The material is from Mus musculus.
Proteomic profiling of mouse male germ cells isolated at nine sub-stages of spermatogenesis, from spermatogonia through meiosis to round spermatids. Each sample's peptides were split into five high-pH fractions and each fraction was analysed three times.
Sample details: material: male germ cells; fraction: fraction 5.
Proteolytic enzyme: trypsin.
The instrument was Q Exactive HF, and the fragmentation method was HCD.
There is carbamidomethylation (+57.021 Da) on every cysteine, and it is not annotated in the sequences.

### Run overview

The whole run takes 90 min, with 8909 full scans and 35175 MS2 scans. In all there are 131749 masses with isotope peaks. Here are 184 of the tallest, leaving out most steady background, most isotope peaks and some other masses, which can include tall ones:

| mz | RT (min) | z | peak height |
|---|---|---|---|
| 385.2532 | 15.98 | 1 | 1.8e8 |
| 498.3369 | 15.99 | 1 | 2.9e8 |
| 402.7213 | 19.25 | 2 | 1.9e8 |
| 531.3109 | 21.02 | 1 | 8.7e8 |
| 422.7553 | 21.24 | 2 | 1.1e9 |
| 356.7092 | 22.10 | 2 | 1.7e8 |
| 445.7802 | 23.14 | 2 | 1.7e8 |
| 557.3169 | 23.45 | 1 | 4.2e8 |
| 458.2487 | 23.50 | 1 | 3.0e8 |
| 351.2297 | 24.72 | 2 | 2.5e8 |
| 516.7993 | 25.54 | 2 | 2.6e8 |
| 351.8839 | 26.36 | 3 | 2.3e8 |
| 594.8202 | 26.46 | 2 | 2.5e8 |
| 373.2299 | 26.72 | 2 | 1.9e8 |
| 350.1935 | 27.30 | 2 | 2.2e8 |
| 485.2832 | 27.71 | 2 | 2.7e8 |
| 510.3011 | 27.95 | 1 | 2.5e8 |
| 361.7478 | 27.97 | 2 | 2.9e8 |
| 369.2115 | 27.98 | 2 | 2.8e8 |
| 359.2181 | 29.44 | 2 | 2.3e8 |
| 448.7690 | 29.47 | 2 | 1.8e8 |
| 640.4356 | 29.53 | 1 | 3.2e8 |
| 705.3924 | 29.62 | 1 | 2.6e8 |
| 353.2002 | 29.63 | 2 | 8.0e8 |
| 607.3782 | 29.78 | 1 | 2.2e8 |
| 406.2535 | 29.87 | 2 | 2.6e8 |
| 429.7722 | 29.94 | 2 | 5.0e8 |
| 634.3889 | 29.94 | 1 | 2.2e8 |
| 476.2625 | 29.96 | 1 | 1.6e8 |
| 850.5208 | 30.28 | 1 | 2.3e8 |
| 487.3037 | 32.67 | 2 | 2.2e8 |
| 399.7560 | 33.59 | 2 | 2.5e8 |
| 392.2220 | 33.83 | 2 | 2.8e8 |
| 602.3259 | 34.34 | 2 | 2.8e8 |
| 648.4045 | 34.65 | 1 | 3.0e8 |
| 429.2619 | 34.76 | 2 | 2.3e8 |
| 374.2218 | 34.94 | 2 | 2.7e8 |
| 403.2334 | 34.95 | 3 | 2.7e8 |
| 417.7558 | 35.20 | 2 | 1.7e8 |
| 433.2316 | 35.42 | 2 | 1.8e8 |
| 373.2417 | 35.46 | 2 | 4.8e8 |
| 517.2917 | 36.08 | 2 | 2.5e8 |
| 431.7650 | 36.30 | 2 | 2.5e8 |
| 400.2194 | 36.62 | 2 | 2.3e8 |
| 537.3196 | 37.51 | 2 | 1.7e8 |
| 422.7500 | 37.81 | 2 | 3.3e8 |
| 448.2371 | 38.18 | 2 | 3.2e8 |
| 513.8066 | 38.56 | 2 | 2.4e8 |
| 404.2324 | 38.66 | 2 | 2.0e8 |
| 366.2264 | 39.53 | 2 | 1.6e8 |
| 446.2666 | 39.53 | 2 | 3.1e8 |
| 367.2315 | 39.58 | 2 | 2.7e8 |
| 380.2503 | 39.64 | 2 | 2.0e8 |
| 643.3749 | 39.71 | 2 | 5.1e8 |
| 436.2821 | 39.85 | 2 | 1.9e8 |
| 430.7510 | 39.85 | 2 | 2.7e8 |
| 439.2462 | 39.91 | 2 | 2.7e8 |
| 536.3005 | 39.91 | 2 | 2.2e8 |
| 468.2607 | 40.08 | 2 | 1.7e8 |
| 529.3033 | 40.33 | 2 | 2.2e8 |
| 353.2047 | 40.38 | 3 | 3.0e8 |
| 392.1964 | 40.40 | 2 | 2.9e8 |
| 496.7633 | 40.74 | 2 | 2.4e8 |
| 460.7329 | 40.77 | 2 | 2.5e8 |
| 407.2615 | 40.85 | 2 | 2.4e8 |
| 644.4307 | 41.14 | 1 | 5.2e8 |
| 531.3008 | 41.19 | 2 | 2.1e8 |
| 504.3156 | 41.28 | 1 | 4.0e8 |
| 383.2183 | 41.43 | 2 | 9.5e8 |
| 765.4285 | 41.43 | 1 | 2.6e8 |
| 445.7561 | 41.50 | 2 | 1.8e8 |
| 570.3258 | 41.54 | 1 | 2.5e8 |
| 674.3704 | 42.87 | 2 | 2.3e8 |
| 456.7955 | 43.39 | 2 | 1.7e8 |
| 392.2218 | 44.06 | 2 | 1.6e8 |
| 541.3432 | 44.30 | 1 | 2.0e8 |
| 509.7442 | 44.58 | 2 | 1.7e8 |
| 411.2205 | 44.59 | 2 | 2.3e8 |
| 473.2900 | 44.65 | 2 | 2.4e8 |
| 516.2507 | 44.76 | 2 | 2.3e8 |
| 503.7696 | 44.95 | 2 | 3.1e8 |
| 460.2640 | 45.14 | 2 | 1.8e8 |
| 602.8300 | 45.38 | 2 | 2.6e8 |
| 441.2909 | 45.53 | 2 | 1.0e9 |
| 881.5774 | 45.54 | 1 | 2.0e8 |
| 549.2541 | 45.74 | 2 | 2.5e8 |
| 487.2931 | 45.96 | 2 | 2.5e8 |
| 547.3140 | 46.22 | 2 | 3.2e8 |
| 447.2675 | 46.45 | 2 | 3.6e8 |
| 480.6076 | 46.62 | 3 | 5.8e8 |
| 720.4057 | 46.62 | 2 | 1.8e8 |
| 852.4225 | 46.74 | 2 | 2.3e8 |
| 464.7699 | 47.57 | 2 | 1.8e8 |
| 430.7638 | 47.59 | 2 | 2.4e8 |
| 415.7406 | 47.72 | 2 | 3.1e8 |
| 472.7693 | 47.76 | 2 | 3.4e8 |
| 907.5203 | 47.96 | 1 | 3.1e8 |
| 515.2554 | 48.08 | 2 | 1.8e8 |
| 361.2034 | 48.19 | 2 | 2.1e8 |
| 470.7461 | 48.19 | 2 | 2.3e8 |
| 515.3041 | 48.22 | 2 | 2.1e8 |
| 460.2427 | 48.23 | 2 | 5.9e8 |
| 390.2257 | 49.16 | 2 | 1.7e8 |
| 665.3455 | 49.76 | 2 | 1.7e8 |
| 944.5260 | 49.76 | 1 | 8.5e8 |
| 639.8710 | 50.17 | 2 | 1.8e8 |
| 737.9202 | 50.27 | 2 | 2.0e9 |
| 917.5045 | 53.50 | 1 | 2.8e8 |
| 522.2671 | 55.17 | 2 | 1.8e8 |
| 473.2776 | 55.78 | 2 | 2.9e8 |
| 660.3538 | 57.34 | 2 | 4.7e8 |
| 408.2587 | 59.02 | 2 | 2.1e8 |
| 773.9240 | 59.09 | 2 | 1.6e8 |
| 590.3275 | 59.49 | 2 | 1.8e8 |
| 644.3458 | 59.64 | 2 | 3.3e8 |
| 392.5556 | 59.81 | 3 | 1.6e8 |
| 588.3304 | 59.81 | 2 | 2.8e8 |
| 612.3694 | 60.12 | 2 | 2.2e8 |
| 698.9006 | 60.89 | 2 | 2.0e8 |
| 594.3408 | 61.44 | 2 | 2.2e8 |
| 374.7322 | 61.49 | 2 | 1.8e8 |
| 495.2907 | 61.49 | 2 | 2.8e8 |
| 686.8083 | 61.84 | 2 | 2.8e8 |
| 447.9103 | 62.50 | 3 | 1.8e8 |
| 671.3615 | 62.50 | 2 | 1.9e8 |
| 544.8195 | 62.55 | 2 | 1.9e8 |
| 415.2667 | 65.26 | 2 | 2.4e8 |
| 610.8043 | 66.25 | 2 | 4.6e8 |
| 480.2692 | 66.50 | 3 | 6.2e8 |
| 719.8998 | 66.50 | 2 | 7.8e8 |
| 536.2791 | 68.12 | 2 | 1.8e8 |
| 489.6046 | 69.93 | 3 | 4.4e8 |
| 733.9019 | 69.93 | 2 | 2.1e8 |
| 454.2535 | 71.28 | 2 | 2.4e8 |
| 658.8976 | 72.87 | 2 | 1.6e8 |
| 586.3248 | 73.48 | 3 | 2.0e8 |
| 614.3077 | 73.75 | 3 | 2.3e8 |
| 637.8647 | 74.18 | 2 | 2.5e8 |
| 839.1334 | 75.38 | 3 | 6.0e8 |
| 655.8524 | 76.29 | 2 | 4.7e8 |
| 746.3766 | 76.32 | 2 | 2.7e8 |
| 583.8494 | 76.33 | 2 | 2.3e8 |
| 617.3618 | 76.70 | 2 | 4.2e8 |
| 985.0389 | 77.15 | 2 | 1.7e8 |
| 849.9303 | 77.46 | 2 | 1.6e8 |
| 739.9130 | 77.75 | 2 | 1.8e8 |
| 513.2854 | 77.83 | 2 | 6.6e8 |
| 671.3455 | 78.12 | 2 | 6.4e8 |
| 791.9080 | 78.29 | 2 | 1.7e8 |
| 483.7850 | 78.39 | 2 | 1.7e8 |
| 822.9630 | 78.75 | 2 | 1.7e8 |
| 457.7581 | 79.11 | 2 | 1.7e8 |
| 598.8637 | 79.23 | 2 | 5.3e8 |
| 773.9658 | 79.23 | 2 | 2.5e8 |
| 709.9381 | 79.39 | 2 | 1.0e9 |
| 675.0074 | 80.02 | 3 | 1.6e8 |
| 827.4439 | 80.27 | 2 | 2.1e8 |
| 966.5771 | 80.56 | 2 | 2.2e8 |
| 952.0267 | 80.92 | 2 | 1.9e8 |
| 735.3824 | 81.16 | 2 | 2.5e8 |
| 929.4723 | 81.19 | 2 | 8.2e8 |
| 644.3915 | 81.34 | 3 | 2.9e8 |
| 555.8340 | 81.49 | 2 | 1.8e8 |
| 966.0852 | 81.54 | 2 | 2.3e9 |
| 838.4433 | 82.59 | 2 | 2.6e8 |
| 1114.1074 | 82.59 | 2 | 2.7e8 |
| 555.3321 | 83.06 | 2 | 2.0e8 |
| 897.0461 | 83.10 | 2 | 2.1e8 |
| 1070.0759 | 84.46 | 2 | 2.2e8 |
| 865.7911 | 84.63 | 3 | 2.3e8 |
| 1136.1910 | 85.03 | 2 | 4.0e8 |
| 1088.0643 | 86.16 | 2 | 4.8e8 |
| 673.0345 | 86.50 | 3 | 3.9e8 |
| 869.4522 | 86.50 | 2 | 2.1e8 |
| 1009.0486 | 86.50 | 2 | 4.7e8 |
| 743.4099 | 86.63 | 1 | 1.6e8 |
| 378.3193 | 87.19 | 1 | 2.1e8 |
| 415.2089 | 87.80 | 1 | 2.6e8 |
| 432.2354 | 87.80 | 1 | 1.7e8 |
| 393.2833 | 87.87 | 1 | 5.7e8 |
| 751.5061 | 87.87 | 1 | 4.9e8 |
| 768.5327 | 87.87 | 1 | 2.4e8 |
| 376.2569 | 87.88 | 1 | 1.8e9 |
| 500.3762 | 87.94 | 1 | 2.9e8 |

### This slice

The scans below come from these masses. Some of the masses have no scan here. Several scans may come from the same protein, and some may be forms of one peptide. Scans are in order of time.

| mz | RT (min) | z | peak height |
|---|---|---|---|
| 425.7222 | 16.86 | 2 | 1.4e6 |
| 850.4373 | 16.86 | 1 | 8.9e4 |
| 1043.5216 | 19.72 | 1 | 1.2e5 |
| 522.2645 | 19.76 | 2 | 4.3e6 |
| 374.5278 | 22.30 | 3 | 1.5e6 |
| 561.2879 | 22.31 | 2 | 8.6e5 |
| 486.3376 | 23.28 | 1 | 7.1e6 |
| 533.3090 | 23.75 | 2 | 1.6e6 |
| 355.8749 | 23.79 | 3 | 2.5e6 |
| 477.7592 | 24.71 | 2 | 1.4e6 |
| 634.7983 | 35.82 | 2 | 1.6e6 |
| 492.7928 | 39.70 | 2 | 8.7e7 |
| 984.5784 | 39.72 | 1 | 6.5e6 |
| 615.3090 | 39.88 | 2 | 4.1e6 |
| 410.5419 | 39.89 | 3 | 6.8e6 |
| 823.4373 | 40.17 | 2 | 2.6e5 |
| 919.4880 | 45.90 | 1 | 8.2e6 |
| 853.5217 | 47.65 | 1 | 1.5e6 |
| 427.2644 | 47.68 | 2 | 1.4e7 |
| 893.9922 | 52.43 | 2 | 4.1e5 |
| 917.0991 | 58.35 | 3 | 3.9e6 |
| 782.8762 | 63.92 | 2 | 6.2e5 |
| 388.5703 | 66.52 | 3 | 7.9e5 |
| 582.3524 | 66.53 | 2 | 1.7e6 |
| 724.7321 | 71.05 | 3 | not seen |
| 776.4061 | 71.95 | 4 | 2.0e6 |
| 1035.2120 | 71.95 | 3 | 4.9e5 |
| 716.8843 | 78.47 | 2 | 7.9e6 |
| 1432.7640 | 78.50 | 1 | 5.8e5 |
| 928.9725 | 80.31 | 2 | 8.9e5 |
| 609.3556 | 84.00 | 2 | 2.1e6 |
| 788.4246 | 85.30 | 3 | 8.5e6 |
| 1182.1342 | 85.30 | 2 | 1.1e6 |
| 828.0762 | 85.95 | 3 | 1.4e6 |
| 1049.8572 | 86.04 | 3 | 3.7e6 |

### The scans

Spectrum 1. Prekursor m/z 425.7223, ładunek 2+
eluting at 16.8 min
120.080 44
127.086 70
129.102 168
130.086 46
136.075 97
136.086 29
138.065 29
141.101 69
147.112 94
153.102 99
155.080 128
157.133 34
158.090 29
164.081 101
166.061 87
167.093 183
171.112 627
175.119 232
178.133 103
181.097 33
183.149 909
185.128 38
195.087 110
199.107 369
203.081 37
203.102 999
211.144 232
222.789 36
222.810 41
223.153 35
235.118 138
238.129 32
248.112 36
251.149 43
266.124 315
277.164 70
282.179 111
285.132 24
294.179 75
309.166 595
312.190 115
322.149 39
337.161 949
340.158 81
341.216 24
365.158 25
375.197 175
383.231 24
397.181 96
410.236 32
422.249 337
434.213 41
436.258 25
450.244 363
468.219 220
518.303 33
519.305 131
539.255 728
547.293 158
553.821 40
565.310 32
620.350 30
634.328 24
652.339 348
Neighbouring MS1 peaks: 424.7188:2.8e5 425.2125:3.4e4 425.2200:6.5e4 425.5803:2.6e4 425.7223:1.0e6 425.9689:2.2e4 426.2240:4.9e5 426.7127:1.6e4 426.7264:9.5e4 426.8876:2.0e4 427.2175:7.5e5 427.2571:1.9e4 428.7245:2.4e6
Assignment: TPIAAGHPS
Chance of being right: 99%
Other candidates: nothing close
Annotation: a2 at 171.112, b2-H2O at 181.097, b2 at 199.107, y2 at 203.102, internal AGH at 266.124, internal PIA at 282.179, b3-H2O at 294.179, b3 at 312.190, y3-H2O at 322.149, internal AAGH at 337.161, y3 at 340.158, y8(2+) at 375.197, b4 at 383.231, y4 at 397.181, internal PIAAG at 410.236, b5-H2O at 436.258, y5 at 468.219, y6 at 539.255, internal PIAAGH at 547.293, y7-H2O at 634.328, y7 at 652.339

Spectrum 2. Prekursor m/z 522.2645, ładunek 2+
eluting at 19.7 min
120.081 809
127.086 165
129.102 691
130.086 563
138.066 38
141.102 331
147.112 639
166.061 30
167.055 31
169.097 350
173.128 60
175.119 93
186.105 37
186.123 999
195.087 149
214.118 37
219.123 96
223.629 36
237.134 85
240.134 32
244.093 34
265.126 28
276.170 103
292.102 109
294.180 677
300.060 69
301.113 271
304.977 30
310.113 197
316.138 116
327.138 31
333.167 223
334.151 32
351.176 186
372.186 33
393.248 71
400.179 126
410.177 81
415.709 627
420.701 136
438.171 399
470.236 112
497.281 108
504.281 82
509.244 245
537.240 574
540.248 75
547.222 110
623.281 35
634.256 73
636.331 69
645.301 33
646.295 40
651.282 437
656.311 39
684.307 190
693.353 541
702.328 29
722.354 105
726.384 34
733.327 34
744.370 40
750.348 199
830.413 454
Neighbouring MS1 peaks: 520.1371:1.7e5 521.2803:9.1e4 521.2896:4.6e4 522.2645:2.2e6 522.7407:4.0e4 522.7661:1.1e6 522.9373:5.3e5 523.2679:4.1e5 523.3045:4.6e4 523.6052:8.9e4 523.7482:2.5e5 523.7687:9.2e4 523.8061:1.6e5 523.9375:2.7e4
Assignment: NVHGDQVFK
Chance of being right: 99%
Other candidates: nothing close
Annotation: F immonium at 120.081, y1-H2O at 129.102, y1-NH3 at 130.086, y1 at 147.112, a2 at 186.123, internal HG at 195.087, b2 at 214.118, internal VH at 237.134, internal DQ at 244.093, y2-H2O at 276.170, y2 at 294.180, internal GDQ at 301.113, internal HGD at 310.113, b3-H2O at 333.167, b3-NH3 at 334.151, b3 at 351.176, y3 at 393.248, internal GDQV at 400.179, y7(2+) at 415.709, internal HGDQ at 438.171, y4-NH3 at 504.281, b6-NH3 at 634.256, y5 at 636.331, b6 at 651.282, y6 at 693.353, a7 at 722.354, b7-NH3 at 733.327, b7 at 750.348, y7 at 830.413

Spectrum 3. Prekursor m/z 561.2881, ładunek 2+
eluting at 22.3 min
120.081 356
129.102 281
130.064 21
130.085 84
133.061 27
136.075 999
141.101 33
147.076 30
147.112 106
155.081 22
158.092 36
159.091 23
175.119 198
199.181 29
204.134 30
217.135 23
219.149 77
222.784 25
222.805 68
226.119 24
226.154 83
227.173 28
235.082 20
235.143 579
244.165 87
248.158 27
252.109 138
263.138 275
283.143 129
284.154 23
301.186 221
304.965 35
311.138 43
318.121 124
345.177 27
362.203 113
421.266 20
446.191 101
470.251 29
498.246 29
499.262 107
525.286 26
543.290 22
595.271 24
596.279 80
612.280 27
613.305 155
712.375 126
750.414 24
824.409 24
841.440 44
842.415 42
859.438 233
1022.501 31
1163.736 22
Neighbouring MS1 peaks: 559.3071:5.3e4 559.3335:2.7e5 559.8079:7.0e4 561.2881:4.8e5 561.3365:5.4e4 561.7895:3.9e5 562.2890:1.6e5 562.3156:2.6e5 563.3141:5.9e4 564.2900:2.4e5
Assignment: VYFVNHNTK
Chance of being right: 99%
Other candidates: nothing close
Annotation: F immonium at 120.081, y1-H2O at 129.102, y1-NH3 at 130.085, Y immonium at 136.075, y1 at 147.112, a2 at 235.143, y2 at 248.158, internal NH at 252.109, b2 at 263.138, internal YF-CO at 283.143, internal YF at 311.138, y3-NH3 at 345.177, y3 at 362.203, internal FVNH at 498.246, y4 at 499.262, y5-NH3 at 596.279, y5 at 613.305, y6 at 712.375, y7-H2O at 841.440, y7-NH3 at 842.415, y7 at 859.438, y8 at 1022.501

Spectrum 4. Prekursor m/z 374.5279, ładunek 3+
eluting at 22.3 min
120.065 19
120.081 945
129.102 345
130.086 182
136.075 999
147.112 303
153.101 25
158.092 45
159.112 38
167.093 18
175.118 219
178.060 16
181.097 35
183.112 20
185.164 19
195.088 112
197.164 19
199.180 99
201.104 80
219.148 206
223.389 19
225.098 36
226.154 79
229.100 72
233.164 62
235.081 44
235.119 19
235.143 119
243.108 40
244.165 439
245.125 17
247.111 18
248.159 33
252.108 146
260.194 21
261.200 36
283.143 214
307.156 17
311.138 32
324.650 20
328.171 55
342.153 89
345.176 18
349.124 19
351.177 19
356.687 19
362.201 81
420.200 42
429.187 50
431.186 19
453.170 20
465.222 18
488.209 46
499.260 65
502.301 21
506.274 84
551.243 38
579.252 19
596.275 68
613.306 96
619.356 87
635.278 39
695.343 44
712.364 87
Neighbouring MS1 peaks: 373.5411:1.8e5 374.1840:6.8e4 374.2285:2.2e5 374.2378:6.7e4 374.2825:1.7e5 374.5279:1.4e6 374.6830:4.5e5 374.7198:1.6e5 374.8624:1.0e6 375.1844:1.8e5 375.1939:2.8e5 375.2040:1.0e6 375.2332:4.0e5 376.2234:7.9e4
Same neutral mass as scan 3, at another charge and at about the same time. The peaks in common include that scan's y1, y2, y3, y4, y5 and y6.
Assignment: VYFVNHNTK
Chance of being right: 99%
Other candidates: nothing close
Annotation: F immonium at 120.081, y1-H2O at 129.102, y1-NH3 at 130.086, Y immonium at 136.075, y1 at 147.112, a2 at 235.143, b2-H2O at 245.125, y2 at 248.159, internal NH at 252.108, internal YF-CO at 283.143, y5(2+) at 307.156, internal YF at 311.138, y3-NH3 at 345.176, internal VNH at 351.177, y6(2+) at 356.687, y3 at 362.201, internal VNHN at 465.222, y4 at 499.260, y5-NH3 at 596.275, y5 at 613.306, y6-NH3 at 695.343, y6 at 712.364

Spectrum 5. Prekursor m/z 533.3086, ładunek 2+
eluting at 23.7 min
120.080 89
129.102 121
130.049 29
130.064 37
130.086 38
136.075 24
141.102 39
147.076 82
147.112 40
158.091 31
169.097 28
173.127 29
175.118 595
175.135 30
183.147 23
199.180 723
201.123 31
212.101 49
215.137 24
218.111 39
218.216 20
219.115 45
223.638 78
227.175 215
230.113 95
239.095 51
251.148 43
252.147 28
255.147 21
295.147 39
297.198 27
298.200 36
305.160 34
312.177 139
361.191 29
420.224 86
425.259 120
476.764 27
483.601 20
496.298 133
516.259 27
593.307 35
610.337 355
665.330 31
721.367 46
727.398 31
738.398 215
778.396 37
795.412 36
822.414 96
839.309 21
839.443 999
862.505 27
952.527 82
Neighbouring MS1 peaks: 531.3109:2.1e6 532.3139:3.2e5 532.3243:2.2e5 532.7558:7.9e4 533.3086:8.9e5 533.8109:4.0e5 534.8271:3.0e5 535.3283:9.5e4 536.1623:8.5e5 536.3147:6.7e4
Assignment: IITQNALHR
Chance of being right: 99%
Other candidates: nothing close
Annotation: y1-NH3 at 158.091, y1 at 175.118, a2 at 199.180, internal TQ-H2O at 212.101, internal IT at 215.137, b2 at 227.175, internal TQ at 230.113, internal LH at 251.148, y2-NH3 at 295.147, y2 at 312.177, y6-NH3(2+) at 361.191, y7(2+) at 420.224, y3 at 425.259, y8(2+) at 476.764, y4 at 496.298, y5-NH3 at 593.307, y5 at 610.337, y6-NH3 at 721.367, y6 at 738.398, y7-NH3 at 822.414, y7 at 839.443, y8 at 952.527

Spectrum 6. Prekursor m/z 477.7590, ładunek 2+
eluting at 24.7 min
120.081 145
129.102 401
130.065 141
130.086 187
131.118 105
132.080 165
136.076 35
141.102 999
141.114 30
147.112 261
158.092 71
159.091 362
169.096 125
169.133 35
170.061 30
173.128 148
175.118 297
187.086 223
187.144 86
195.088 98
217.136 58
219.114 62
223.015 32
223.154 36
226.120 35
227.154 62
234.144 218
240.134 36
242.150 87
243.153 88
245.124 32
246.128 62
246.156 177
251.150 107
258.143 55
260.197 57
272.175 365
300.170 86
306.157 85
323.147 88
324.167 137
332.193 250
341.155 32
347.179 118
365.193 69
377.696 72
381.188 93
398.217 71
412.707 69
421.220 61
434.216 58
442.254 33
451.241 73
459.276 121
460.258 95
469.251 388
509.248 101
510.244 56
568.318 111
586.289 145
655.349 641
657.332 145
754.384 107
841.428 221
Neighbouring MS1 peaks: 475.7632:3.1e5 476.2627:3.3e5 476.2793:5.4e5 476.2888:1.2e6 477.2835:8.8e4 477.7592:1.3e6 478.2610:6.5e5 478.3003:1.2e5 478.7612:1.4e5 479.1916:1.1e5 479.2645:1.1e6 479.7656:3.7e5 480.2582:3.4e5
Assignment: LWSVHGQK
Chance of being right: 99%
Other candidates: nothing close
Annotation: y1-H2O at 129.102, y1-NH3 at 130.086, y1 at 147.112, W immonium at 159.091, y2-NH3 at 258.143, a2 at 272.175, b2 at 300.170, internal SVH-H2O at 306.157, internal HGQ at 323.147, internal SVH at 324.167, y3 at 332.193, internal SVHG at 381.188, y7-NH3(2+) at 412.707, y7(2+) at 421.220, y4-H2O at 451.241, y4 at 469.251, internal WSVH at 510.244, y5 at 568.318, y6 at 655.349, y7 at 841.428

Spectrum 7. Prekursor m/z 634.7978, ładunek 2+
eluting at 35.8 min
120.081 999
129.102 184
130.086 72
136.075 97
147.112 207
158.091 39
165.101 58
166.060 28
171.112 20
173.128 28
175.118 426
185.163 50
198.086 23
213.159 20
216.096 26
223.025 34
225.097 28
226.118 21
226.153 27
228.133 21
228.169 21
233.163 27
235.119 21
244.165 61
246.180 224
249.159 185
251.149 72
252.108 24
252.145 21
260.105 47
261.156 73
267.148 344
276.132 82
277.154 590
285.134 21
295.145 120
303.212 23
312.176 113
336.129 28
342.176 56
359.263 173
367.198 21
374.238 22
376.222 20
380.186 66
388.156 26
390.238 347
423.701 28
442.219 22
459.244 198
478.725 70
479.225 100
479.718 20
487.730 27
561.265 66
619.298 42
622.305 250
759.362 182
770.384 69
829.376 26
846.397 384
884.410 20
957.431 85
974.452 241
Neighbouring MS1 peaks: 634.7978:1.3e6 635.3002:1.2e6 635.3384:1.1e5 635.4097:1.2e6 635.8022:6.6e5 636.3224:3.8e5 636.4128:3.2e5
Assignment: FFQSHYFHR
Chance of being right: 99%
Other candidates: nothing close
Annotation: F immonium at 120.081, Y immonium at 136.075, y1-NH3 at 158.091, y1 at 175.118, internal QS-H2O at 198.086, internal QS at 216.096, internal SH at 225.097, a2 at 267.148, internal FQ at 276.132, internal FH at 285.134, b2 at 295.145, y2 at 312.176, y5(2+) at 380.186, y6(2+) at 423.701, y3-NH3 at 442.219, y3 at 459.244, y7-H2O(2+) at 478.725, y7(2+) at 487.730, y8(2+) at 561.265, y4 at 622.305, y5 at 759.362, y6-NH3 at 829.376, y6 at 846.397, y7 at 974.452

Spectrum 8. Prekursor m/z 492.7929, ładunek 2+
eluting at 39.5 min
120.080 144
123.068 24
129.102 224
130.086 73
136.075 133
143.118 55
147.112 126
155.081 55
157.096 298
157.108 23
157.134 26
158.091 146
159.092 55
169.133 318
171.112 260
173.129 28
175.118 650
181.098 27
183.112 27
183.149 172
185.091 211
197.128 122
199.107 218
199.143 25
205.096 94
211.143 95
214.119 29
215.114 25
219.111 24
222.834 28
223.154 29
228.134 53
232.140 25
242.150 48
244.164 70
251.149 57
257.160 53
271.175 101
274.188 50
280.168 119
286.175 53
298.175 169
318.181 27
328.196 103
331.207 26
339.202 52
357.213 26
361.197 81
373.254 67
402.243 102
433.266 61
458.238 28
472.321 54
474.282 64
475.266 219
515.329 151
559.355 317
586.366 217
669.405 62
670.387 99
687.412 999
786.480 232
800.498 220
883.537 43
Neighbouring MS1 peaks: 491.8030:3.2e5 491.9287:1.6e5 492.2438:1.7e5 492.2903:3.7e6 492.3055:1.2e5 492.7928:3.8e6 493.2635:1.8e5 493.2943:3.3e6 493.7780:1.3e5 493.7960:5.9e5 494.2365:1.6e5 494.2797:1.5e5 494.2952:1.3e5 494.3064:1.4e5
Assignment: TPVTALAVGR
Chance of being right: 99%
Other candidates: nothing close
Annotation: internal VG-CO at 129.102, internal VG at 157.096, y1-H2O at 157.108, y1-NH3 at 158.091, internal PV-CO at 169.133, a2 at 171.112, y1 at 175.118, b2-H2O at 181.098, internal PV at 197.128, b2 at 199.107, y2-NH3 at 215.114, internal AVG at 228.134, y2 at 232.140, b3-H2O at 280.168, internal TAL at 286.175, b3 at 298.175, y3 at 331.207, internal TALA at 357.213, y4 at 402.243, y9-H2O(2+) at 433.266, y5 at 515.329, y6 at 586.366, y7-H2O at 669.405, y7-NH3 at 670.387, y7 at 687.412, y8 at 786.480, y9 at 883.537

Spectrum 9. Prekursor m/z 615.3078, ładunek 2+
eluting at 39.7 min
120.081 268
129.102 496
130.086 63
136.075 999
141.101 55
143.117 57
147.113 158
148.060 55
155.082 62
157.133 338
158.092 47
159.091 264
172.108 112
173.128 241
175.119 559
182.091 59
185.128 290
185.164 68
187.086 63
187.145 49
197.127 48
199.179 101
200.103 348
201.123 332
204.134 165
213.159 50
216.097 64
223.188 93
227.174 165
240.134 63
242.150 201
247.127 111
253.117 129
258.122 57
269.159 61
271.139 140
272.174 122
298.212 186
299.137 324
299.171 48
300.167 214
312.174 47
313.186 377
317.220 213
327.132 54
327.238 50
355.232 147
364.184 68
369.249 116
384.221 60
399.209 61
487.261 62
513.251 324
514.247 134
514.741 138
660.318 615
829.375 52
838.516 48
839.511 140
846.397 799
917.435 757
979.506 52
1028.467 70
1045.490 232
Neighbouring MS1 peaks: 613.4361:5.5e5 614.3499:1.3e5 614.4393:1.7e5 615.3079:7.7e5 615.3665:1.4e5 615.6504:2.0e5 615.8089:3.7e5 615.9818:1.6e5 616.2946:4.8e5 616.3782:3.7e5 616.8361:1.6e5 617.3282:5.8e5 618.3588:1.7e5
Assignment: LAQAWFNSHR
Chance of being right: 99%
Other candidates: nothing close
Annotation: F immonium at 120.081, a2 at 157.133, y1-NH3 at 158.092, W immonium at 159.091, internal AQ-CO at 172.108, y1 at 175.119, b2 at 185.128, internal AQ at 200.103, internal AW at 258.122, internal AQA at 271.139, y2 at 312.174, b3 at 313.186, b4 at 384.221, y3 at 399.209, y4 at 513.251, y8-H2O(2+) at 514.247, y8-NH3(2+) at 514.741, y5 at 660.318, y6-NH3 at 829.375, y6 at 846.397, y7 at 917.435, y8-NH3 at 1028.467, y8 at 1045.490

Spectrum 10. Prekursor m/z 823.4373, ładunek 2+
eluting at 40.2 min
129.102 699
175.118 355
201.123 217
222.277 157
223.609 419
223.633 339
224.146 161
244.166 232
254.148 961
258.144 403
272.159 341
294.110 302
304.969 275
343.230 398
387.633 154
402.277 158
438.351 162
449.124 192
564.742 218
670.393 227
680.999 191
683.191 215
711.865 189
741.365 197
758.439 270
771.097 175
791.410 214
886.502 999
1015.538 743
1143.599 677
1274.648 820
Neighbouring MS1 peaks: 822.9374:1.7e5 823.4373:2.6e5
Assignment: ISAVMQEGAASLSRPK selected as M+1
Chance of being right: 99%
Other candidates: nothing close
Annotation: y1-H2O at 129.102, b2 at 201.123, y2 at 244.166, b3-H2O at 254.148, internal SAV at 258.144, b3 at 272.159, y6-NH3 at 670.393, b7-H2O at 741.365, y7 at 758.439, y9 at 886.502, y10 at 1015.538, y11 at 1143.599, y12 at 1274.648

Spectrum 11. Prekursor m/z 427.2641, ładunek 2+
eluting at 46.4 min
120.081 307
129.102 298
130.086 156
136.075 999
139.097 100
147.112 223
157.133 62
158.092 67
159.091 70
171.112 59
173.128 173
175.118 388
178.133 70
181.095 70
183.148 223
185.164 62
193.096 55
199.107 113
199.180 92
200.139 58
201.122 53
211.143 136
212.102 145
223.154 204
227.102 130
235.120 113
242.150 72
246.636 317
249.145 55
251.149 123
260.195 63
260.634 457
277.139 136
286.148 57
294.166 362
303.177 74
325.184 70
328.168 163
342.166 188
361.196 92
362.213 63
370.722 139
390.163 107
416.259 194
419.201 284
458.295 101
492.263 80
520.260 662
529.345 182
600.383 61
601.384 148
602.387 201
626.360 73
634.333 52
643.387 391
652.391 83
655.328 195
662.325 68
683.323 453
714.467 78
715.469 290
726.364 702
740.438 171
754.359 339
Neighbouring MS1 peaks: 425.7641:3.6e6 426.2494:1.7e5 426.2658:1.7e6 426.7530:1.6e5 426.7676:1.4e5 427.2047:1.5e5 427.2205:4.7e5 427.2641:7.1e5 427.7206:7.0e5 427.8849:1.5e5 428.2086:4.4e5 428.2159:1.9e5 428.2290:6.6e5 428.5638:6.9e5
Assignment: LPNILQR
Chance of being right: 99%
Other candidates: nothing close
Annotation: y1-NH3 at 158.092, y1 at 175.118, a2 at 183.148, b2 at 211.143, y2-NH3 at 286.148, y2 at 303.177, b3 at 325.184, y6-NH3(2+) at 362.213, y6(2+) at 370.722, y3 at 416.259, y4 at 529.345, y5-NH3 at 626.360, y5 at 643.387, y6 at 740.438

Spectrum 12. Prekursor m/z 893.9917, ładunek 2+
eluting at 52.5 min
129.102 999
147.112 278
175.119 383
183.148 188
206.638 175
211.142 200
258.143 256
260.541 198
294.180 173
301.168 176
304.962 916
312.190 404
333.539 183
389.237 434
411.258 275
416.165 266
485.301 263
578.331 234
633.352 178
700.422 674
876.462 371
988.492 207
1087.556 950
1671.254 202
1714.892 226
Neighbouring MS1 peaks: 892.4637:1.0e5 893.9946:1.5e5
Assignment: KFGQYAGHVVPTILEK
Chance of being right: 90%
Other candidates: nothing close
Annotation: y1-H2O at 129.102, y1 at 147.112, y2-H2O at 258.143, internal PTI-H2O at 294.180, internal PTI at 312.190, y3 at 389.237, internal VPTI at 411.258, y4-NH3 at 485.301, y6 at 700.422, b9 at 988.492, b10 at 1087.556

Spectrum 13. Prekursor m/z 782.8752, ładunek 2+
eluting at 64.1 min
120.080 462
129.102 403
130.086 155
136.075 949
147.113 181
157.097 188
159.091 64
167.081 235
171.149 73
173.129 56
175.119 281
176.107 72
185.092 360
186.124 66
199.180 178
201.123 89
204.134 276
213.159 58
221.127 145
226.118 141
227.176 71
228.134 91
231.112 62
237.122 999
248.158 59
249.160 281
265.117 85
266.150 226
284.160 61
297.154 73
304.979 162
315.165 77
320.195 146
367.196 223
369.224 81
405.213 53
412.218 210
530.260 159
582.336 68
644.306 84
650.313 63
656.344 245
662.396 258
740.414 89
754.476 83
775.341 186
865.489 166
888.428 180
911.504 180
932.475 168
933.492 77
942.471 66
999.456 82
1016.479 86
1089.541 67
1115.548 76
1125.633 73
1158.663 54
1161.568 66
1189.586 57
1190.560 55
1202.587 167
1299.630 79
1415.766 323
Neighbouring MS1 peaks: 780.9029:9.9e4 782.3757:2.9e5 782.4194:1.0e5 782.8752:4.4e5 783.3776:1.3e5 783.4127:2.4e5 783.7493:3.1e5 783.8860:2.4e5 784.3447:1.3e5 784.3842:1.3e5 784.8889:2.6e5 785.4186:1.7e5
Assignment: TYPSVQIMNYYGK selected as M+1
Chance of being right: 99%
Other candidates: nothing close
Annotation: y1-H2O at 129.102, y1-NH3 at 130.086, Y immonium at 136.075, y1 at 147.113, y2-H2O at 186.124, y2 at 204.134, a2 at 237.122, b2 at 265.117, internal PSV-H2O at 266.150, internal PSV at 284.160, internal SVQ-H2O at 297.154, internal SVQ at 315.165, y3 at 367.196, internal PSVQ at 412.218, y4 at 530.260, y5 at 644.306, y11(2+) at 650.313, internal PSVQIM at 656.344, y6 at 775.341, y7 at 888.428, y8-NH3 at 999.456, y8 at 1016.479, y9 at 1115.548, y10 at 1202.587, y11 at 1299.630

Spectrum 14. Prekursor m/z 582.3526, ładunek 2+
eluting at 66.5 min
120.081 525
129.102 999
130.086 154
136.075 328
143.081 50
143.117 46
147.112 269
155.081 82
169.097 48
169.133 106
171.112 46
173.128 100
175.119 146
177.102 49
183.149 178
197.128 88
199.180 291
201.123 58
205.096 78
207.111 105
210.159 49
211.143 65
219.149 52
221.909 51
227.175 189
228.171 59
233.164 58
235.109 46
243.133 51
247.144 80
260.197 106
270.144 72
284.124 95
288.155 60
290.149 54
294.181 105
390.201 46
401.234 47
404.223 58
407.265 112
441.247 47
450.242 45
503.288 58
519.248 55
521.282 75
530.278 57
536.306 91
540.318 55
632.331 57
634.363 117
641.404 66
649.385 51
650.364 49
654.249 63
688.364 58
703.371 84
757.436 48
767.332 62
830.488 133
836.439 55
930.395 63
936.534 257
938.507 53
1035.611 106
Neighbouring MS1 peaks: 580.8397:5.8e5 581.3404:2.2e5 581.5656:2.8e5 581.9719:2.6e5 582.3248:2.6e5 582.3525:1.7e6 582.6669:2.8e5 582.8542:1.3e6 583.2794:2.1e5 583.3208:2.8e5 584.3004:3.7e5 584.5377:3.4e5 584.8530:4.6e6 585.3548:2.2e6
Assignment: KVSSLIEFLK
Chance of being right: 99%
Other candidates: nothing close
Annotation: F immonium at 120.081, y1-H2O at 129.102, y1-NH3 at 130.086, y1 at 147.112, b2-H2O at 210.159, b2-NH3 at 211.143, b2 at 228.171, y2 at 260.197, internal SSL-H2O at 270.144, internal SSL at 288.155, internal IEF at 390.201, y3 at 407.265, internal LIEF at 503.288, y4 at 536.306, y5 at 649.385, b7 at 757.436, y8 at 936.534, y9 at 1035.611

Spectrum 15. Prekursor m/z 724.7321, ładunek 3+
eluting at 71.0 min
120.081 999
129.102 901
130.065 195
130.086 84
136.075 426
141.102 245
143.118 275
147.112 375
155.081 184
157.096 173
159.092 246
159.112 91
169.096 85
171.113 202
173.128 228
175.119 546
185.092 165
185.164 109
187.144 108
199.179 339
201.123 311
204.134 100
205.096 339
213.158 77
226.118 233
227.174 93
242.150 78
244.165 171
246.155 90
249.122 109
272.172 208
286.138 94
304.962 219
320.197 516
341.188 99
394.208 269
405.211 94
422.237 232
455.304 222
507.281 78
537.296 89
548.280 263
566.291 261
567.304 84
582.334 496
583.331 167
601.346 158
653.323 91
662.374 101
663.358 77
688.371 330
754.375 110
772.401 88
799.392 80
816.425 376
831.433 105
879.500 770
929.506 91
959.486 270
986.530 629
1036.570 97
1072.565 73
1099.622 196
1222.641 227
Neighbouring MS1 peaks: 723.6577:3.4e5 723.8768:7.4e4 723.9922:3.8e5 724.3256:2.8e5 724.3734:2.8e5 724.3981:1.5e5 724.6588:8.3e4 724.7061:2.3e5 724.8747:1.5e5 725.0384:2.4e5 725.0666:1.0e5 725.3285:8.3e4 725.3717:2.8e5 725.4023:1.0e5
Assignment: DIHSLPPAQILGIQSGQGIAR selected as M+1
Chance of being right: 99%
Other candidates: nothing close
Annotation: y1 at 175.119, a2 at 201.123, internal GIA at 242.150, y2 at 246.155, internal PPAQ at 394.208, b5-H2O at 548.280, b5 at 566.291, y6 at 601.346, y13-NH3(2+) at 662.374, b6 at 663.358, y7 at 688.371, y8-NH3 at 799.392, y8 at 816.425, b8 at 831.433, y9 at 929.506, b9 at 959.486, y10 at 986.530, b10 at 1072.565, y11 at 1099.622

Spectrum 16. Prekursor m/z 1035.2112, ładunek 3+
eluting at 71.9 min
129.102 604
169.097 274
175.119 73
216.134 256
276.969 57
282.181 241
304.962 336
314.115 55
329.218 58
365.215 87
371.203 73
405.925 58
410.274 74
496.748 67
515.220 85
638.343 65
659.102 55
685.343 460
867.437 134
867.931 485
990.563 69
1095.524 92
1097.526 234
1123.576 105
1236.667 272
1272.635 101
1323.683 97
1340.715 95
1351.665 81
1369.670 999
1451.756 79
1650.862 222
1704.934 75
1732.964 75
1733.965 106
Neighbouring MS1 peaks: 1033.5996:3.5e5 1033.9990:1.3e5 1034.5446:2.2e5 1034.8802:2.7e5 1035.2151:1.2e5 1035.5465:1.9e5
Assignment: QDDRPPLTSLLSKPAIPPVASSTDMLHSK selected as M+2
Chance of being right: 90%
Other candidates: nothing close
Annotation: y1-H2O at 129.102, internal PA at 169.097, y2-H2O at 216.134, internal PAI at 282.181, internal LSK at 329.218, y3 at 371.203, internal KPAI at 410.274, b9-H2O(2+) at 496.748, b4 at 515.220, y13(2+) at 685.343, b10 at 1123.576, b11 at 1236.667, y12 at 1272.635, b12 at 1323.683, y13-H2O at 1351.665, y13 at 1369.670, y16 at 1650.862, b16 at 1732.964, b16 isotope at 1733.965

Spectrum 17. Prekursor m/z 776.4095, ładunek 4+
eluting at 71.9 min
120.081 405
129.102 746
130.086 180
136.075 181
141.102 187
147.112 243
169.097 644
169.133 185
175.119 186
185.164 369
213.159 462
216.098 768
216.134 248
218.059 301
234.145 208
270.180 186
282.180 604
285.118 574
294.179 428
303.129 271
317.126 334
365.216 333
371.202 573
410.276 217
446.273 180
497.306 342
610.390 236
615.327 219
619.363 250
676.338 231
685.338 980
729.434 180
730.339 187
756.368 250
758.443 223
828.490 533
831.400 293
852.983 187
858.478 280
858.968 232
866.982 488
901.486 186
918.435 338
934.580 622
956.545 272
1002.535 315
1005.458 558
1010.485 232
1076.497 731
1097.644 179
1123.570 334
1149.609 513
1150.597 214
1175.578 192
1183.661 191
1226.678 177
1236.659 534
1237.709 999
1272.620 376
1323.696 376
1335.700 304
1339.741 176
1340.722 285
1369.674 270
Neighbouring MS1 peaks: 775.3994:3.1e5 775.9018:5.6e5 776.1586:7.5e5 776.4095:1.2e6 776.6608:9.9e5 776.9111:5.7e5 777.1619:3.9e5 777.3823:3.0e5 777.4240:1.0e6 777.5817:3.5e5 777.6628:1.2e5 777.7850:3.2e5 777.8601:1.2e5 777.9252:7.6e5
Assignment: QDDRPPLTSLLSKPAIPPVASSTDMLHSK selected as M+1
Chance of being right: 99%
Other candidates: nothing close
Annotation: y1-H2O at 129.102, y1-NH3 at 130.086, y1 at 147.112, a2 at 216.098, y2-H2O at 216.134, y2 at 234.145, internal PAI at 282.180, internal PPV at 294.179, internal PPVA at 365.216, y3 at 371.202, internal KPAI at 410.276, y5 at 615.327, y13-H2O(2+) at 676.338, y13(2+) at 685.338, y7 at 831.400, b16-NH3(2+) at 858.478, b16(2+) at 866.982, y8 at 918.435, y9 at 1005.458, b9 at 1010.485, y10 at 1076.497, b10 at 1123.570, y11 at 1175.578, b11 at 1236.659, y12 at 1272.620, b12 at 1323.696, y13 at 1369.674

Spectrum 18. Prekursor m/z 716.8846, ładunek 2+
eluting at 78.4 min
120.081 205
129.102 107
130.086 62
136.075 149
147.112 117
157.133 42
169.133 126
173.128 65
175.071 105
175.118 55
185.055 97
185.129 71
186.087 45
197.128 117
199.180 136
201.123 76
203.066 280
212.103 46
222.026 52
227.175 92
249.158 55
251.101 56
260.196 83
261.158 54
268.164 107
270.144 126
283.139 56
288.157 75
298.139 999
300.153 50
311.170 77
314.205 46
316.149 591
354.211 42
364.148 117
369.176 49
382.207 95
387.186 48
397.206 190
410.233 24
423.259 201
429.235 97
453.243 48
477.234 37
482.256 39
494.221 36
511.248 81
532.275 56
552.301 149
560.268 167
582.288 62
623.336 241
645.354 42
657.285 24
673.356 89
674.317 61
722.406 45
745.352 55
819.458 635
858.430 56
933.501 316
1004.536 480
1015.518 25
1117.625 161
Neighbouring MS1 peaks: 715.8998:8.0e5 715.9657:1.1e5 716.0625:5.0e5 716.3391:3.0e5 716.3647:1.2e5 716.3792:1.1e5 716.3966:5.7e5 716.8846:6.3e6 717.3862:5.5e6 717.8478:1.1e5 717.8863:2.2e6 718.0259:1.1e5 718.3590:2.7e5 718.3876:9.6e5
Assignment: DSLLANPVAEYLK
Chance of being right: 99%
Other candidates: nothing close
Annotation: y1-H2O at 129.102, y1-NH3 at 130.086, Y immonium at 136.075, y1 at 147.112, internal LA-CO at 157.133, internal PV-CO at 169.133, internal SL-CO at 173.128, a2 at 175.071, b2-H2O at 185.055, internal LA at 185.129, internal AN at 186.087, internal PV at 197.128, internal LL-CO at 199.180, internal SL at 201.123, b2 at 203.066, internal NP at 212.103, internal LL at 227.175, y2 at 260.196, internal PVA at 268.164, internal ANP at 283.139, a3 at 288.157, b3-H2O at 298.139, internal VAE at 300.153, internal NPV at 311.170, internal SLL at 314.205, b3 at 316.149, internal AEY at 364.148, internal ANPV at 382.207, internal PVAE at 397.206, y7(2+) at 410.233, y3 at 423.259, b4 at 429.235, internal AEYL at 477.234, b5-H2O at 482.256, y4 at 552.301, internal PVAEY at 560.268, y5 at 623.336, internal PVAEYL at 673.356, y6 at 722.406, y7 at 819.458, y8 at 933.501, y9 at 1004.536, y10 at 1117.625

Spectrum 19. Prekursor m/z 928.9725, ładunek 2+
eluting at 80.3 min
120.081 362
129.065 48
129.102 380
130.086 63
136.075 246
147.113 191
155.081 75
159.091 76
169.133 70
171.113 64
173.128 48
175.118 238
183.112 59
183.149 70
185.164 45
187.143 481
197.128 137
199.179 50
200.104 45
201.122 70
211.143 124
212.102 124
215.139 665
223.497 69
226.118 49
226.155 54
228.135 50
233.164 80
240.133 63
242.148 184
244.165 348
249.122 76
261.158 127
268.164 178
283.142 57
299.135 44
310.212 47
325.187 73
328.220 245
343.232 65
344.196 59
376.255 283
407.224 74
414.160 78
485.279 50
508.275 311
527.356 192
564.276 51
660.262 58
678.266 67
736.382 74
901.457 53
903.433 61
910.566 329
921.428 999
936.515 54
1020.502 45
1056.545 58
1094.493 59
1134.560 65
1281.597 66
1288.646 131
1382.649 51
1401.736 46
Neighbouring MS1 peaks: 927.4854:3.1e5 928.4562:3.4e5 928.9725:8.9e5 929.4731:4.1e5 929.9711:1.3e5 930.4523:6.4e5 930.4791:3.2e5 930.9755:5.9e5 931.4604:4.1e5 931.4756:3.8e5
Assignment: TLLFTFNVPGSGN(+0.98)TYPK
Chance of being right: 95%
Other candidates: nothing close
Annotation: F immonium at 120.081, y1-H2O at 129.102, y1-NH3 at 130.086, Y immonium at 136.075, y1 at 147.113, internal PG at 155.081, a2 at 187.143, b2-H2O at 197.128, b2 at 215.139, y2-H2O at 226.155, internal LF-CO at 233.164, y2 at 244.165, internal FT at 249.122, internal LF at 261.158, internal PGSG at 299.135, b3-H2O at 310.212, b3 at 328.220, y3 at 407.224, internal PGSGN(+0.98) at 414.160, y4 at 508.275, y9-H2O at 903.433, y9 at 921.428, b8 at 936.515, y10 at 1020.502, y12 at 1281.597, y13 at 1382.649

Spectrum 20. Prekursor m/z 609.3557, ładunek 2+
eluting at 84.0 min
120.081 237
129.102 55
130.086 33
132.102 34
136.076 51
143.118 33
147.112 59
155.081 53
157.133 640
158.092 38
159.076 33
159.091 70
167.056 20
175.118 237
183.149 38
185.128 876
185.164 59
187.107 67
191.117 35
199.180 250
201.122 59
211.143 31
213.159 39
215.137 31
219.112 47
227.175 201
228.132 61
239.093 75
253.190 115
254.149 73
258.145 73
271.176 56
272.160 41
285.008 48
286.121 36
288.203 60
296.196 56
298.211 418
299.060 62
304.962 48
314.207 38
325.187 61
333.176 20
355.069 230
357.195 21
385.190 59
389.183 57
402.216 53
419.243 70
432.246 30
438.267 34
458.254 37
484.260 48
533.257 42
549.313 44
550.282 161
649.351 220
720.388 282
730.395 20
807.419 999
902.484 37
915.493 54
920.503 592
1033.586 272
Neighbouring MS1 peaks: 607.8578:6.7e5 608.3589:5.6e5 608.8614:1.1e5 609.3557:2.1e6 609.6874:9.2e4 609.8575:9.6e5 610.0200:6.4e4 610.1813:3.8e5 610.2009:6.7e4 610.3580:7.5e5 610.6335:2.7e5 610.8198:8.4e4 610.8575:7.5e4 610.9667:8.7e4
Assignment: ALLLSAVMMLR
Chance of being right: 99%
Other candidates: nothing close
Annotation: a2 at 157.133, y1-NH3 at 158.092, internal SA at 159.076, y1 at 175.118, b2 at 185.128, internal LL-CO at 199.180, internal LS at 201.122, internal LL at 227.175, internal LSA-H2O at 254.149, internal SAV at 258.145, y2-NH3 at 271.176, internal LSA at 272.160, y2 at 288.203, internal LLS-H2O at 296.196, b3 at 298.211, internal LLS at 314.207, internal SAVM at 389.183, y3-NH3 at 402.216, y3 at 419.243, y4-NH3 at 533.257, y4 at 550.282, y5 at 649.351, y6 at 720.388, y7 at 807.419, y8-H2O at 902.484, y8 at 920.503, y9 at 1033.586

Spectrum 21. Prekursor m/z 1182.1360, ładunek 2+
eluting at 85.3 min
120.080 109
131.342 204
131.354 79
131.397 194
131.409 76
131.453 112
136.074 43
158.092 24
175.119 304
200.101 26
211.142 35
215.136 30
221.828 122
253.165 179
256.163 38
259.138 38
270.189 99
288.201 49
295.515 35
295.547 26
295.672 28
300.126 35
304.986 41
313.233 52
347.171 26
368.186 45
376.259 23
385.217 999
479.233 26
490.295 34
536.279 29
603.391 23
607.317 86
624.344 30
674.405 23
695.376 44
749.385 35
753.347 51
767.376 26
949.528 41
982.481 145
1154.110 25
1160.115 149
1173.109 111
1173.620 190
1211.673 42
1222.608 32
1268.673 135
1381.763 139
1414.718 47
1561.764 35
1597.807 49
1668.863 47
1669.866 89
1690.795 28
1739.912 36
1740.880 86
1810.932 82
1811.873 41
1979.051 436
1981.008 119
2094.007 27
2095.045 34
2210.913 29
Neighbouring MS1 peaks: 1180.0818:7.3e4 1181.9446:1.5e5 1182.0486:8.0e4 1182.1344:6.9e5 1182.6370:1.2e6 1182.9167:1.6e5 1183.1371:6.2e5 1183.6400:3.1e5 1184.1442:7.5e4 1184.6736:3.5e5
Assignment: LRDPAAAASELGYVFQAITLTR
Chance of being right: 90%
Other candidates: nothing close
Annotation: F immonium at 120.080, Y immonium at 136.074, y1-NH3 at 158.092, y1 at 175.119, internal QA at 200.101, internal IT at 215.136, b2-NH3 at 253.165, y2-NH3 at 259.138, b2 at 270.189, internal FQA at 347.171, b3-NH3 at 368.186, b3 at 385.217, y4 at 490.295, b5-NH3 at 536.279, y5 at 603.391, b6-NH3 at 607.317, b6 at 624.344, y6 at 674.405, b7 at 695.376, b8-NH3 at 749.385, y8 at 949.528, b10 at 982.481, precursor-H2O(2+) at 1173.109, precursor-NH3(2+) at 1173.620, y10 at 1211.673, y11 at 1268.673, y12 at 1381.763, b14 at 1414.718, b15 at 1561.764, y15 at 1668.863, y15 isotope at 1669.866, y16 at 1739.912, y17 at 1810.932, y19 at 1979.051

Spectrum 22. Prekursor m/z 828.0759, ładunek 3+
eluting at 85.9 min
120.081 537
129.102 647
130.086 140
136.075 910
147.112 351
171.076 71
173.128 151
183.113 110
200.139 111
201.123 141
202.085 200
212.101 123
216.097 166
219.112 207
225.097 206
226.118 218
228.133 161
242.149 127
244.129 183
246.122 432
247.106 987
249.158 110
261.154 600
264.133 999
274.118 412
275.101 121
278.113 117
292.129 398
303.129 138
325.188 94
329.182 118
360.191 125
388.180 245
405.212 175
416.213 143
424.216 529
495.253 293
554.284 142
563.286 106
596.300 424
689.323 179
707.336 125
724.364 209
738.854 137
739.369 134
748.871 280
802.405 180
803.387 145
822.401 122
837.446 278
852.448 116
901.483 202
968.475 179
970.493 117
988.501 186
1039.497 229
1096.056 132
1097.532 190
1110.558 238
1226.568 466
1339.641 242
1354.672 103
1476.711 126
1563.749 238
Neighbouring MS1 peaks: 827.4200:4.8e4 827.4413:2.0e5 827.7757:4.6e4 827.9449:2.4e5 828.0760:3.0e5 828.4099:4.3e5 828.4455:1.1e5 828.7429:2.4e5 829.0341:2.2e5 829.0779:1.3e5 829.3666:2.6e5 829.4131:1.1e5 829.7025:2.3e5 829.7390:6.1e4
Assignment: QYLSTNLVSHIEEMLQTAYNK
Chance of being right: 99%
Other candidates: nothing close
Annotation: y1-H2O at 129.102, y1-NH3 at 130.086, Y immonium at 136.075, y1 at 147.112, internal LS-CO at 173.128, internal LS-H2O at 183.113, internal NL-CO at 200.139, internal LS at 201.123, internal TN at 216.097, internal SH at 225.097, internal NL at 228.133, internal LQ at 242.149, y2-NH3 at 244.129, y2 at 261.154, a2 at 264.133, b2-H2O at 274.118, b2-NH3 at 275.101, internal YN at 278.113, b2 at 292.129, internal STN at 303.129, internal TNL at 329.182, b3-NH3 at 388.180, b3 at 405.212, internal LSTN at 416.213, y3 at 424.216, y4 at 495.253, b10-H2O(2+) at 563.286, y5 at 596.300, b6-H2O at 689.323, b6 at 707.336, y6 at 724.364, y12(2+) at 738.854, b13-H2O(2+) at 748.871, b7-H2O at 802.405, b7-NH3 at 803.387, precursor-NH3(3+) at 822.401, y7 at 837.446, b8-H2O at 901.483, y8 at 968.475, b9-H2O at 988.501, y18(2+) at 1039.497, y19(2+) at 1096.056, y9 at 1097.532, y10 at 1226.568, y11 at 1339.641, y12 at 1476.711, y13 at 1563.749

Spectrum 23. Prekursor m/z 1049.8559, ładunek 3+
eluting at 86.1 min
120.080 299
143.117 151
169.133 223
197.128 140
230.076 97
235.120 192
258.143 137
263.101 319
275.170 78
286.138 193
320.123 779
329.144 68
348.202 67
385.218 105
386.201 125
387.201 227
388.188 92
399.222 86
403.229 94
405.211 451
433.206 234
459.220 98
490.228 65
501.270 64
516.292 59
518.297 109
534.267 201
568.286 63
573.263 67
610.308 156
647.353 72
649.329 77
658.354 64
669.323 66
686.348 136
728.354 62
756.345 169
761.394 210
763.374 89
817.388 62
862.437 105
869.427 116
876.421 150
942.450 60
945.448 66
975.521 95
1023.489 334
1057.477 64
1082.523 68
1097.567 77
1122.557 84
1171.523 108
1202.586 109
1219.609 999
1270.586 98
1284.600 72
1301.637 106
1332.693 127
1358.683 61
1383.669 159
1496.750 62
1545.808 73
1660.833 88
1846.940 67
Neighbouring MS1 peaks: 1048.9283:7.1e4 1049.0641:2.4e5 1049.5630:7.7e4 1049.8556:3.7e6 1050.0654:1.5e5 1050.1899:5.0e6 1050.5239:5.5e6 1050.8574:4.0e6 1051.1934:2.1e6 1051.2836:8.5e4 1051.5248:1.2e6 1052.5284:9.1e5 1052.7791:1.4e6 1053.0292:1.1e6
Assignment: FDGILGMGYPHISVN(+0.98)NVLPVFDNLMQQK
Chance of being right: 85%
Other candidates: FDGILGMGYPHISVNN(+0.98)VLPVFDNLMQQK (10%)
Annotation, assuming the first: F immonium at 120.080, internal PV-CO at 169.133, internal PV at 197.128, internal N(+0.98)N at 230.076, internal PH at 235.120, y2-NH3 at 258.143, b2 at 263.101, y2 at 275.170, internal DGI at 286.138, b3 at 320.123, internal VN(+0.98)N at 329.144, internal PHI at 348.202, y3-H2O at 385.218, y3-NH3 at 386.201, internal DGIL at 399.222, y3 at 403.229, a4 at 405.211, b4 at 433.206, internal PVFD at 459.220, internal FDNL at 490.228, y4 at 534.267, internal PVFDN at 573.263, y10(2+) at 610.308, y5 at 647.353, internal PHISVN(+0.98) at 649.329, internal PVFDNL at 686.348, y6 at 761.394, y7 at 876.421, y8 at 1023.489, y19(2+) at 1097.567, y9 at 1122.557, y10-NH3 at 1202.586, y10 at 1219.609, b12 at 1301.637, y11 at 1332.693, y13 at 1545.808, y14 at 1660.833, y16 at 1846.940

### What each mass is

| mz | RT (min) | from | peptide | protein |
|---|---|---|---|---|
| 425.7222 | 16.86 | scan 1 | TPIAAGHPS | Idh3a |
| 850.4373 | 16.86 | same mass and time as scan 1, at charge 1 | TPIAAGHPS | Idh3a |
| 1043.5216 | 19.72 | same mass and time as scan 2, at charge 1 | NVHGDQVFK | Ckap5 |
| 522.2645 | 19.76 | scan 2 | NVHGDQVFK | Ckap5 |
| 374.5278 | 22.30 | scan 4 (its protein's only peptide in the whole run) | VYFVNHNTK | Wwp1 (rests on one peptide) |
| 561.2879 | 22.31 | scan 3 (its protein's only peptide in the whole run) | VYFVNHNTK | Wwp1 (rests on one peptide) |
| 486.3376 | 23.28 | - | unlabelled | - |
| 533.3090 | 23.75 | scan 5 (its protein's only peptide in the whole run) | IITQNALHR | Scnm1 (rests on one peptide) |
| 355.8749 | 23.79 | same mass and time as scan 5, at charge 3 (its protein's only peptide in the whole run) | IITQNALHR | Scnm1 (rests on one peptide) |
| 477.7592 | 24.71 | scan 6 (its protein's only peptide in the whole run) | LWSVHGQK | Cdc45 (rests on one peptide) |
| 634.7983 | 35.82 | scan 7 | FFQSHYFHR | Gtf2h1 |
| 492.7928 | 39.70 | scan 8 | TPVTALAVGR | Cramp1 |
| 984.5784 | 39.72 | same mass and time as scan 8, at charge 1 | TPVTALAVGR | Cramp1 |
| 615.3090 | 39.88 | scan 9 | LAQAWFNSHR | Ccdc47 |
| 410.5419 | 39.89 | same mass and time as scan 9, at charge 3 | LAQAWFNSHR | Ccdc47 |
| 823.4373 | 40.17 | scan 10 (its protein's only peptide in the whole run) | ISAVMQEGAASLSRPK selected as M+1 | Arhgap32 (rests on one peptide) |
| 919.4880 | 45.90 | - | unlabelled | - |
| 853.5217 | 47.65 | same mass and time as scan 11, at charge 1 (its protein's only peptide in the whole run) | LPNILQR | Dpep3 (rests on one peptide) |
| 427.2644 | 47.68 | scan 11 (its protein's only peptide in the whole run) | LPNILQR | Dpep3 (rests on one peptide) |
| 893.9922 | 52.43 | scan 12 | KFGQYAGHVVPTILEK | Ckap5 |
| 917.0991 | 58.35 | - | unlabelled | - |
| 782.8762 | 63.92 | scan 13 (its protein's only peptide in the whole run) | TYPSVQIMNYYGK selected as M+1 | Rel (rests on one peptide) |
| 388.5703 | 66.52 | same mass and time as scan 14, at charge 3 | KVSSLIEFLK | Cramp1 |
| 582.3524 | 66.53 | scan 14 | KVSSLIEFLK | Cramp1 |
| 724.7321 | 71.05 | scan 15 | DIHSLPPAQILGIQSGQGIAR selected as M+1 | Cramp1 |
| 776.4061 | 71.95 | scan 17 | QDDRPPLTSLLSKPAIPPVASSTDMLHSK selected as M+1 | Ckap5 |
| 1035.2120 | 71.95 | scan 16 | QDDRPPLTSLLSKPAIPPVASSTDMLHSK selected as M+2 | Ckap5 |
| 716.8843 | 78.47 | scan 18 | DSLLANPVAEYLK | Cap1 |
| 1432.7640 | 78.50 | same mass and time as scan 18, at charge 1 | DSLLANPVAEYLK | Cap1 |
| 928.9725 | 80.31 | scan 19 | TLLFTFNVPGSGN(+0.98)TYPK | Ccdc47 |
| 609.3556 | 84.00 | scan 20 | ALLLSAVMMLR | Idh3a |
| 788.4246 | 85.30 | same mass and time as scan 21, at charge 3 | LRDPAAAASELGYVFQAITLTR | Urod |
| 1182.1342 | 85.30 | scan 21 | LRDPAAAASELGYVFQAITLTR | Urod |
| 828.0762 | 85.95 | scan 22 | QYLSTNLVSHIEEMLQTAYNK | Gtf2h1 |
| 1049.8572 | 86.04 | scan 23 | FDGILGMGYPHISVN(+0.98)NVLPVFDNLMQQK (site uncertain) | Ctsd |

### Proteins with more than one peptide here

- Scans 1 and 20: 2 peptides of Isocitrate dehydrogenase [NAD] subunit alpha, mitochondrial (Idh3a, Q9D6R2). These scans cover residues 101-109 and 306-316 of its 366 residues.
- Scans 2, 12, 16 and 17: 3 peptides of Cytoskeleton-associated protein 5 (Ckap5, A2AGT5). These scans cover residues 354-369, 1395-1403 and 1953-1981 of its 2032 residues.
- Scans 7 and 22: 2 peptides of General transcription factor IIH subunit 1 (Gtf2h1, Q9DBA9). These scans cover residues 223-231 and 514-534 of its 547 residues.
- Scans 8, 14 and 15: 3 peptides of Protein cramped-like (Cramp1, Q6PG95). These scans cover residues 351-360, 435-455 and 522-531 of its 1285 residues.
- Scans 9 and 19: 2 peptides of PAT complex subunit CCDC47 (Ccdc47, Q9D024). These scans cover residues 163-172 and 358-374 of its 483 residues.